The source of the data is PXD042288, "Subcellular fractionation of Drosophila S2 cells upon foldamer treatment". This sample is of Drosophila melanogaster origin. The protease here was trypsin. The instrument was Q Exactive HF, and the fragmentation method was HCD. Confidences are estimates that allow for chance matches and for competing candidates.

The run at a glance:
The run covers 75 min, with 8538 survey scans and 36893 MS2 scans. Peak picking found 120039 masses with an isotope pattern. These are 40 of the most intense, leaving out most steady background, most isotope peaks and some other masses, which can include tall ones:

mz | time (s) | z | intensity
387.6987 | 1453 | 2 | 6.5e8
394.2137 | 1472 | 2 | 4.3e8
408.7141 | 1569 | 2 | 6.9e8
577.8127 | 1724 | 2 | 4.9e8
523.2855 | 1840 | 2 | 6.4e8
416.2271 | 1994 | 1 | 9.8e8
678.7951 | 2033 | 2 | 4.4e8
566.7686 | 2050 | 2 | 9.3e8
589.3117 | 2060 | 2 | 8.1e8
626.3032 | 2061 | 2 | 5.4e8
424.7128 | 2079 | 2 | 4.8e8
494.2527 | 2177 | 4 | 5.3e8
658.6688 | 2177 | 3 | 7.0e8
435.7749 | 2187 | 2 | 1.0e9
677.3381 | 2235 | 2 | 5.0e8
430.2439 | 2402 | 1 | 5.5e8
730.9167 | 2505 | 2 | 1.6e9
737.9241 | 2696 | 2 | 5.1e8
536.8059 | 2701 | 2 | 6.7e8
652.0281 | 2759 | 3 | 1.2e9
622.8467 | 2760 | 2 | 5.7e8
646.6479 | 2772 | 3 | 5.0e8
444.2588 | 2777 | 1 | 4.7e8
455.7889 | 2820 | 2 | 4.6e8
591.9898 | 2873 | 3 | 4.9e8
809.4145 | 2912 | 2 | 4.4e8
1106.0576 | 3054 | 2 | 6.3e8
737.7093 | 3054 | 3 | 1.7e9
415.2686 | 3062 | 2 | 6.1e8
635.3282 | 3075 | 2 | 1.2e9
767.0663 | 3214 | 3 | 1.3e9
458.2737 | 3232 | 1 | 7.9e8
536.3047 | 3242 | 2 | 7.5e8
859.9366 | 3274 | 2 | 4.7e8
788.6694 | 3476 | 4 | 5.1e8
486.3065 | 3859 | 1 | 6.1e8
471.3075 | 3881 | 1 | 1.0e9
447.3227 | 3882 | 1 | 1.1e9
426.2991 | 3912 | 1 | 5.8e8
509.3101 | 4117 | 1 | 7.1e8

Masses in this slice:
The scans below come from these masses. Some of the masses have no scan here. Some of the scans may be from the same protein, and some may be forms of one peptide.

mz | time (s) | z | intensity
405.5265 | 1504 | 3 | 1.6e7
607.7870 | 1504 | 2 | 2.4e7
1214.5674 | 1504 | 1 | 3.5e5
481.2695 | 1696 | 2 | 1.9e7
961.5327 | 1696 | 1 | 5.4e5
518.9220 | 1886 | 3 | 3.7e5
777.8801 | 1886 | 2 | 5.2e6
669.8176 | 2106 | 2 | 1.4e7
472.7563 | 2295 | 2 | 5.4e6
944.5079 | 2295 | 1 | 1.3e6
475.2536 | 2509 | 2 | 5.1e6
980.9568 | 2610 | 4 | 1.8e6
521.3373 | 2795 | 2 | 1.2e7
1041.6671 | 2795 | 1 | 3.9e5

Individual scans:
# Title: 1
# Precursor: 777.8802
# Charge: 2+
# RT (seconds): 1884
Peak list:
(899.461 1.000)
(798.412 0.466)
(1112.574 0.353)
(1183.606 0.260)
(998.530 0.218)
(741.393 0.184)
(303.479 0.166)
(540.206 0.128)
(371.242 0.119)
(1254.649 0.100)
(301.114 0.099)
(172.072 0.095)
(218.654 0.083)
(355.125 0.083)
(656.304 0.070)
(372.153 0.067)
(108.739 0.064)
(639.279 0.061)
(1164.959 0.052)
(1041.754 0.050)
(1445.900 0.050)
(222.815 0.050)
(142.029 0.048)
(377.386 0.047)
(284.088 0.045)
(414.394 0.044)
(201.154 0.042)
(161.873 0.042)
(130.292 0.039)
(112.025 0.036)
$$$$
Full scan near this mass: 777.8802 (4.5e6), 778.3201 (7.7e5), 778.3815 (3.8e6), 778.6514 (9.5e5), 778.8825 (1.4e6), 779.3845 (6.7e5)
Identified fragments: y(3) +PVR at 371.242, y(7) at 741.393, y(8) +G at 798.412, y(9) +T at 899.461, y(10) +V at 998.530, y(11) +N at 1112.574, y(12) +A at 1183.606, y(13) +A at 1254.649, b(2) +GN at 172.072, b(3) +E at 301.114, b(4) +A at 372.153, b(7) +ANV at 656.304, b(3)-NH3 at 284.088, b(4)-NH3 at 355.125, b(6)-NH3 at 540.206, b(7)-NH3 at 639.279
Proposed peptide: GNEAANVTGPSGEPVR - secure, 99%

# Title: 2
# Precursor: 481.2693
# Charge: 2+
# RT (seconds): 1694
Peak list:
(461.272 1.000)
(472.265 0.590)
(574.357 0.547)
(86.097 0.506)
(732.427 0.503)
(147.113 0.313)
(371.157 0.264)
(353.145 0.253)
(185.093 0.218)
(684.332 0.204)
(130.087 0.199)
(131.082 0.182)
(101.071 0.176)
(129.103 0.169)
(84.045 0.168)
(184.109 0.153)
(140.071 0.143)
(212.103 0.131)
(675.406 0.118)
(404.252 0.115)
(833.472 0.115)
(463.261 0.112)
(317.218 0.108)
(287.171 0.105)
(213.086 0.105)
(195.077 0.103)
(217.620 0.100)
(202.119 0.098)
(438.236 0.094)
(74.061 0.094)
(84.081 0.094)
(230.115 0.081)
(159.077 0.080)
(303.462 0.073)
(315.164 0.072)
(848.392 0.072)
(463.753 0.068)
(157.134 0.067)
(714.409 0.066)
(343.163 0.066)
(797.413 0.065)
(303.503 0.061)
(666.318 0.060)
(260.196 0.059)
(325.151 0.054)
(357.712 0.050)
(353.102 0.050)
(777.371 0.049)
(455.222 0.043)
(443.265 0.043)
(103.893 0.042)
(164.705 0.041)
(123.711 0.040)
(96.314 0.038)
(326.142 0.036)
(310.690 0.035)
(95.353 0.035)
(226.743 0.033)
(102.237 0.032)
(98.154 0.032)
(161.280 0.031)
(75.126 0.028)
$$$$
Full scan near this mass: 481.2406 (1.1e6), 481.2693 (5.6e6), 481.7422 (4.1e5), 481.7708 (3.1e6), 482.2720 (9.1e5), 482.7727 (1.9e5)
Identified fragments: y(1) +K at 147.113, y(2) +I at 260.196, y(3) +G at 317.218, y(4) +S at 404.252, y(5) +G at 461.272, y(6) +L at 574.357, y(7) +T at 675.406, y(8) +G at 732.427, y(9) +T at 833.472, b(2) +QT at 230.115, y(1)-H2O at 129.103, y(1)-NH3 at 130.087, y(5)-H2O at 443.265, y(8)-H2O at 714.409, y(8)-H2O(2+) at 357.712, b(2)-H2O at 212.103, b(2)-NH3 at 213.086, b(4)-NH3 at 371.157, b(8)-H2O at 684.332, b(9)-H2O at 797.413, a(1) at 101.071, a(2) at 202.119, precursor-H2O(2+) at 472.265, internal TG-CO at 131.082, internal TG at 159.077, internal LGSG at 315.164, imm T at 74.061, imm Q-NH3 at 84.045, imm K-NH3 at 84.081, imm L/I at 86.097
Proposed peptide: QTGTLGSGIK - secure, 99%

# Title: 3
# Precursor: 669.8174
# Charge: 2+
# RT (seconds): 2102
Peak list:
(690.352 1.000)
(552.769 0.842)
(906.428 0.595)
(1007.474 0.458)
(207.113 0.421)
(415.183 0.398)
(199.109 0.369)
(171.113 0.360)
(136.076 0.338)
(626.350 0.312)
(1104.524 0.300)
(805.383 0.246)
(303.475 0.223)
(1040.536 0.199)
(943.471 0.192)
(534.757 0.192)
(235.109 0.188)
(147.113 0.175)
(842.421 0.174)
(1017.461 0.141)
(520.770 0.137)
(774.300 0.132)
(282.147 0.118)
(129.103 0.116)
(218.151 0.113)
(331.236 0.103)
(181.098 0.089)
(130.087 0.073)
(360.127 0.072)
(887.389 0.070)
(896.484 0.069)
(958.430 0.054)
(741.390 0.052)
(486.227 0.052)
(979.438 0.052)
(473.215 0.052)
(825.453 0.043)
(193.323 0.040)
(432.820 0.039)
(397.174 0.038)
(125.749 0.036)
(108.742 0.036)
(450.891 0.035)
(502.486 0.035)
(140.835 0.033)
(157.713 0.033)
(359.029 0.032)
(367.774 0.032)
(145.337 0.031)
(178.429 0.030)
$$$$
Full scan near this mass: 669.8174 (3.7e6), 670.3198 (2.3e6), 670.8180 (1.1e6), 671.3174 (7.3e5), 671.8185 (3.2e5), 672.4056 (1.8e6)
Identified fragments: y(1) +K at 147.113, y(2) +A at 218.151, y(3) +I at 331.236, y(6) +PM[Oxidation]D at 690.352, y(7) +D at 805.383, y(8) +T at 906.428, y(9) +T at 1007.474, y(10) +P at 1104.524, y(10)(2+) at 552.769, b(2) +YA at 235.109, y(1)-H2O at 129.103, y(1)-NH3 at 130.087, y(6)-CH4SO at 626.350, y(9)-CH4SO at 943.471, y(10)-CH4SO at 1040.536, y(10)-CH4SO(2+) at 520.770, a(2) at 207.113, internal PT-CO at 171.113, internal PT-H2O at 181.098, internal PT at 199.109, internal DPM[Oxidation] at 360.127, internal PTTD at 415.183, imm Y at 136.076
Proposed peptide: YAPTTDPM[Oxidation]DIAK - secure, 99%

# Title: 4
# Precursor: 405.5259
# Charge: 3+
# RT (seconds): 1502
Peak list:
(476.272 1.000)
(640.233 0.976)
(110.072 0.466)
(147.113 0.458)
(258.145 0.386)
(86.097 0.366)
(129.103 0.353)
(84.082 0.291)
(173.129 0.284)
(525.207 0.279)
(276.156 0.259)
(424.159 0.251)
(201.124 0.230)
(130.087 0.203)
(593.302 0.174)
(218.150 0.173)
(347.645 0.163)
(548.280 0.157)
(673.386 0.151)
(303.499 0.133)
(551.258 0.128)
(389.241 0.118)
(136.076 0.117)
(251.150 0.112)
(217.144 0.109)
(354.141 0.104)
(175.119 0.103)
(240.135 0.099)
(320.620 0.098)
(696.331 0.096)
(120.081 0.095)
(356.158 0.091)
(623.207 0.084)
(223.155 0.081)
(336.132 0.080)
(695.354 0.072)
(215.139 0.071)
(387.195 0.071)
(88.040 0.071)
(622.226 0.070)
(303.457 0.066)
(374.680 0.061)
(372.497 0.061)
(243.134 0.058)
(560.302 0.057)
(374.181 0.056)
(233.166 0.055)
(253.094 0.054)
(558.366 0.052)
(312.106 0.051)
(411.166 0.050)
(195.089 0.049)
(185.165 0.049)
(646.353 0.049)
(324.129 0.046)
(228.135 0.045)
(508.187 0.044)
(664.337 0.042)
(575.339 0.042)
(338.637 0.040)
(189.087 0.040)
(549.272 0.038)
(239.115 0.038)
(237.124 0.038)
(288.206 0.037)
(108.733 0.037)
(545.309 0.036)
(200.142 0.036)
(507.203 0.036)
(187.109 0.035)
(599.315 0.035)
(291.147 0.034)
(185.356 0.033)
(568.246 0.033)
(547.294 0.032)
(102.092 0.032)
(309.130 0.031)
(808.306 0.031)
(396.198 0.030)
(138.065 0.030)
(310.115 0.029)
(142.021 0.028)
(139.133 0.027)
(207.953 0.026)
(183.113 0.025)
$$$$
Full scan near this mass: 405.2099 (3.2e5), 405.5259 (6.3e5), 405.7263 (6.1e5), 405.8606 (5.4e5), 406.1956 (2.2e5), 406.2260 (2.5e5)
Identified fragments: y(1) +K at 147.113, y(2) +E at 276.156, y(3) +L at 389.241, y(4) +S at 476.272, y(5) +V at 575.339, b(3) +DTH at 354.141, b(4) +G at 411.166, b(5) +N at 525.207, b(6) +D at 640.233, b(6)(2+) at 320.620, y(1)-H2O at 129.103, y(1)-NH3 at 130.087, y(2)-H2O at 258.145, b(3)-H2O at 336.132, b(6)-H2O at 622.226, b(6)-NH3 at 623.207, b(6)-NH3(2+) at 312.106, a(1) at 88.040, a(2) at 189.087, internal SL-CO at 173.129, internal SL-H2O at 183.113, internal VS at 187.109, internal HG at 195.089, internal SL at 201.124, internal LE-CO at 215.139, internal TH at 239.115, internal LE at 243.134, internal HGN at 309.130, internal HGND at 424.159, imm K-NH3 at 84.082, imm L/I at 86.097, imm H at 110.072
Proposed peptide: DTHGNDVSLEK - secure, 99%

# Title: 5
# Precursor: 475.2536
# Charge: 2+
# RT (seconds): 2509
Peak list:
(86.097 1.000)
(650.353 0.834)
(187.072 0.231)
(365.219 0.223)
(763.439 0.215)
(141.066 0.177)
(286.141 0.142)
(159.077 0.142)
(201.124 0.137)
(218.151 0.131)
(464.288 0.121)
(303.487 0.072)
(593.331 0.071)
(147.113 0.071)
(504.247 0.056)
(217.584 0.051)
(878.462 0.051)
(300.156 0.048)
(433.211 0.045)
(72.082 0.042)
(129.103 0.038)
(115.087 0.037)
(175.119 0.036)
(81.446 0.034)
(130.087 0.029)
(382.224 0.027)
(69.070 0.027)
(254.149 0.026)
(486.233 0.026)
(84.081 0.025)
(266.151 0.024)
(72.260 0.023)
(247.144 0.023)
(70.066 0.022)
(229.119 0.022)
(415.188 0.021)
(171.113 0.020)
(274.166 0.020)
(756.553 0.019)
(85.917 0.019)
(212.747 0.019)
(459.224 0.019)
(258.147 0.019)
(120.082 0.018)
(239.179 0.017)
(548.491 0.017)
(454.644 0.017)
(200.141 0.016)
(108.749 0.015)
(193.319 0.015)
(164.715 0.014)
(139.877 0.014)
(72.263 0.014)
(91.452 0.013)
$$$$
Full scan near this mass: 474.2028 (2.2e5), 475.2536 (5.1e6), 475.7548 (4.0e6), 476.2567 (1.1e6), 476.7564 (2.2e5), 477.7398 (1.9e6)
Identified fragments: y(1) +K at 147.113, y(2) +A at 218.151, y(3) +F at 365.219, y(4) +V at 464.288, y(5) +E at 593.331, y(6) +G at 650.353, y(7) +I at 763.439, y(7)(2+) at 382.224, y(8) +D at 878.462, b(2) +AD at 187.072, b(3) +I at 300.156, y(1)-H2O at 129.103, y(1)-NH3 at 130.087, y(2)-H2O at 200.141, y(2)-NH3 at 201.124, a(2) at 159.077, internal IG at 171.113, internal DI at 229.119, internal VF at 247.144, internal DIG at 286.141, internal GEVF at 433.211, imm V at 72.082, imm K-NH3 at 84.081, imm L/I at 86.097, imm F at 120.082
Proposed peptide: ADIGEVFAK - secure, 99%

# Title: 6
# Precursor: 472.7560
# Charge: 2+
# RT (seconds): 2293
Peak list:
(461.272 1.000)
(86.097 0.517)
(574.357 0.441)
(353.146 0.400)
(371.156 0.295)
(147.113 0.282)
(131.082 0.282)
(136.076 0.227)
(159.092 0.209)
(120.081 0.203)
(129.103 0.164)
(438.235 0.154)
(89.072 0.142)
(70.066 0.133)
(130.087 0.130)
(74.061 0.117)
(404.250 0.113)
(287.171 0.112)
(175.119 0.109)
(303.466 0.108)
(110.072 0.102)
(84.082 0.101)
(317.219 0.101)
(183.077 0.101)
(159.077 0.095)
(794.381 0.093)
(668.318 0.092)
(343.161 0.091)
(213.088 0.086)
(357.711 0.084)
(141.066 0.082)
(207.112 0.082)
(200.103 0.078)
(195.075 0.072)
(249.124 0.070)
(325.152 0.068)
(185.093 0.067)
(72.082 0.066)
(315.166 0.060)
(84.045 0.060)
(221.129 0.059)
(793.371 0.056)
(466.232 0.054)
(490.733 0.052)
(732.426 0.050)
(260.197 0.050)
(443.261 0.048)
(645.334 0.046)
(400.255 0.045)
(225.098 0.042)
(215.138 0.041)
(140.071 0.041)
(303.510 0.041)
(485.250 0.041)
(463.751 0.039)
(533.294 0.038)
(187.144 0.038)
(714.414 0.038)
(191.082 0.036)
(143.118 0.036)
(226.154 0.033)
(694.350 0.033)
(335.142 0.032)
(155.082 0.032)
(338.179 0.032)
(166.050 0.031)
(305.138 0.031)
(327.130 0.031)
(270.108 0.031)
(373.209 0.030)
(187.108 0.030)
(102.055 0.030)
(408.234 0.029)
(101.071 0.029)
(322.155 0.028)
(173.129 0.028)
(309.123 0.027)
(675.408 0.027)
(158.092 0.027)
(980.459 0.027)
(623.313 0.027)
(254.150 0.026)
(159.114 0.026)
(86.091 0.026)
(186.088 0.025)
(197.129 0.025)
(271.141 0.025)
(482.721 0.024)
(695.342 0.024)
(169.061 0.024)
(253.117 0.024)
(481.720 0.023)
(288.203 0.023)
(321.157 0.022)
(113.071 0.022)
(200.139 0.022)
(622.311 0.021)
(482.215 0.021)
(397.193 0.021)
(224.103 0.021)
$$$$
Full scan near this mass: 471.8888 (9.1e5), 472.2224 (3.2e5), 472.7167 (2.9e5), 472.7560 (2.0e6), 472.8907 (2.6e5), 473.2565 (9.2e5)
Compared with scan 2, the neutral mass is about 17.03 Da lighter. Shared peaks include scan 2's y(1), y(2), y(3), y(4), y(5), y(6), y(7) and y(8). Moved by the same mass: that scan's b(2) to 213.088.
Identified fragments: y(1) +K at 147.113, y(2) +I at 260.197, y(3) +G at 317.219, y(4) +S at 404.250, y(5) +G at 461.272, y(6) +L at 574.357, y(7) +T at 675.408, y(8) +G at 732.426, b(2) +[Gln->pyro-Glu]-QT at 213.088, b(3) +G at 270.108, b(4) +T at 371.156, y(1)-H2O at 129.103, y(1)-NH3 at 130.087, y(5)-H2O at 443.261, y(8)-H2O at 714.414, y(8)-H2O(2+) at 357.711, y(9)-H2O(2+) at 408.234, b(2)-H2O at 195.075, b(4)-H2O at 353.146, b(5)-H2O at 466.232, a(1) at 84.045, a(2) at 185.093, a(4) at 343.161, precursor-H2O(2+) at 463.751, internal TG-CO at 131.082, internal TG-H2O at 141.066, internal TG at 159.077, internal TL-CO at 187.144, internal TL-H2O at 197.129, internal TL at 215.138, internal LGSG at 315.166, internal TGTL at 373.209, imm T at 74.061, imm K-NH3 at 84.082, imm L/I at 86.097, imm Q at 101.071
Proposed peptide: [Gln->pyro-Glu]-QTGTLGSGIK - secure, 99%

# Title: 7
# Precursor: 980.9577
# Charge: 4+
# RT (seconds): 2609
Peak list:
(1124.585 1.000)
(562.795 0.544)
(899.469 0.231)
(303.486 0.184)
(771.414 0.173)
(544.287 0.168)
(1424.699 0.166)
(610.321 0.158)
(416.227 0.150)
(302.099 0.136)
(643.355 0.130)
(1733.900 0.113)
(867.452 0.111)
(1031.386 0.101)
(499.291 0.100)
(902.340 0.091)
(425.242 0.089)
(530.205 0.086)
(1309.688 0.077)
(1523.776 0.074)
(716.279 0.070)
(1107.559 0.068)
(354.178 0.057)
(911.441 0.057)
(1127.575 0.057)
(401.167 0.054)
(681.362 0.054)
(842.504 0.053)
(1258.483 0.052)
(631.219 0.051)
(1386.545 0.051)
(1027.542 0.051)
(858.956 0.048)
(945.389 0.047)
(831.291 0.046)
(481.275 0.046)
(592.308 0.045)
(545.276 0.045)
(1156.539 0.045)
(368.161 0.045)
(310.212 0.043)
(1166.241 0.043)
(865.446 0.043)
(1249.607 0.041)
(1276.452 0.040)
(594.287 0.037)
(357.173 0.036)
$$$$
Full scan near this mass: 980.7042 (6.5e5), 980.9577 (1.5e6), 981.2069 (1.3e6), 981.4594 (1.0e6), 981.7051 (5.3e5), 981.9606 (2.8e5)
Identified fragments: y(4) at 416.227, y(5) +Q at 544.287, y(6) +V at 643.355, y(7) +Q at 771.414, y(8) +Q at 899.469, y(9) +Q at 1027.542, y(10) +P at 1124.585, y(10)(2+) at 562.795, y(13) +DGQ at 1424.699, y(14) +V at 1523.776, y(16) +PI at 1733.900, y(16)(2+) at 867.452, b(3) +DGE at 302.099, b(4) +V at 401.167, b(5) +E at 530.205, b(7) +GE at 716.279, b(8) +D at 831.291, b(9) +A at 902.340, b(10) +E at 1031.386, y(10)-NH3 at 1107.559, b(13)-H2O at 1258.483, b(14)-H2O at 1386.545, internal PIV at 310.212, internal QPQ at 354.178, internal PIVD at 425.242, internal PIVDGQ at 610.321
Proposed peptide: DGEVEGEDAESSAQQQQQQAAPIVDGQPQQQVQSGPR selected as M+1 - probable, 85%

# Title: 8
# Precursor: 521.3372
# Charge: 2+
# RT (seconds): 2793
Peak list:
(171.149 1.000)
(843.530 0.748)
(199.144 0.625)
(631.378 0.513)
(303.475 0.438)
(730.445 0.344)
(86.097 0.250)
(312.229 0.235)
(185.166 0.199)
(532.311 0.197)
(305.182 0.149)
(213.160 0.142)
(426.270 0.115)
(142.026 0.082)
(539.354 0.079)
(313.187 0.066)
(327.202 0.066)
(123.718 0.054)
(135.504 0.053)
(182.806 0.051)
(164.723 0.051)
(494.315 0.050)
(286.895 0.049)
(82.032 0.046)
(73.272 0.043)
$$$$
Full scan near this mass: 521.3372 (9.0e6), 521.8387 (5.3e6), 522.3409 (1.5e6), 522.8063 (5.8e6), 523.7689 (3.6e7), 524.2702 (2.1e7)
Identified fragments: y(3) +ASK at 305.182, y(5) +NI at 532.311, y(6) +V at 631.378, y(7) +V at 730.445, y(8) +L at 843.530, b(2) +VV at 199.144, b(3) +L at 312.229, a(2) at 171.149, internal VL-CO at 185.166, internal VL at 213.160, internal VVN at 313.187, internal VNI at 327.202, internal LVVN at 426.270, imm L/I at 86.097
Proposed peptide: VVLVVNIASK - secure, 99%

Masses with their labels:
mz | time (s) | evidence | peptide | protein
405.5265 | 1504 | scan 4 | DTHGNDVSLEK | Glutathione peroxidase (Q86NS7)
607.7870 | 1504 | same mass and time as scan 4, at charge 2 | DTHGNDVSLEK | Glutathione peroxidase (Q86NS7)
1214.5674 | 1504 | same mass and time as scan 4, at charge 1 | DTHGNDVSLEK | Glutathione peroxidase (Q86NS7)
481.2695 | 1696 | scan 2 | QTGTLGSGIK | Glutathione peroxidase (Q86NS7)
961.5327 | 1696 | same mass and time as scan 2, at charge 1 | QTGTLGSGIK | Glutathione peroxidase (Q86NS7)
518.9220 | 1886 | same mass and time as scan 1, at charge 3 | GNEAANVTGPSGEPVR | yps
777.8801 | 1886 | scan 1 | GNEAANVTGPSGEPVR | yps
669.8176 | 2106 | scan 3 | YAPTTDPM[Oxidation]DIAK | Glutathione peroxidase (Q86NS7)
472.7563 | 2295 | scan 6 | [Gln->pyro-Glu]-QTGTLGSGIK | Glutathione peroxidase (Q86NS7)
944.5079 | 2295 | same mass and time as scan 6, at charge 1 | [Gln->pyro-Glu]-QTGTLGSGIK | Glutathione peroxidase (Q86NS7)
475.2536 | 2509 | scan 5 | ADIGEVFAK | Glutathione peroxidase (Q86NS7)
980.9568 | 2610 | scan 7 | DGEVEGEDAESSAQQQQQQAAPIVDGQPQQQVQSGPR selected as M+1 | yps
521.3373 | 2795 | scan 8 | VVLVVNIASK | Glutathione peroxidase (Q86NS7)
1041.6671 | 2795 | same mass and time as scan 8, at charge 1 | VVLVVNIASK | Glutathione peroxidase (Q86NS7)

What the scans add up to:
- Scans 1 and 7: 2 peptides of LD37574p (yps, Q95RE4). These scans cover residues 122-137 and 160-196 of its 352 residues.
- Scans 2, 3, 4, 5, 6 and 8: 5 peptides of Glutathione peroxidase (CG12013, Q86NS7). These scans cover residues 89-99, 104-113, 167-175, 194-203 and 221-232 of its 238 residues.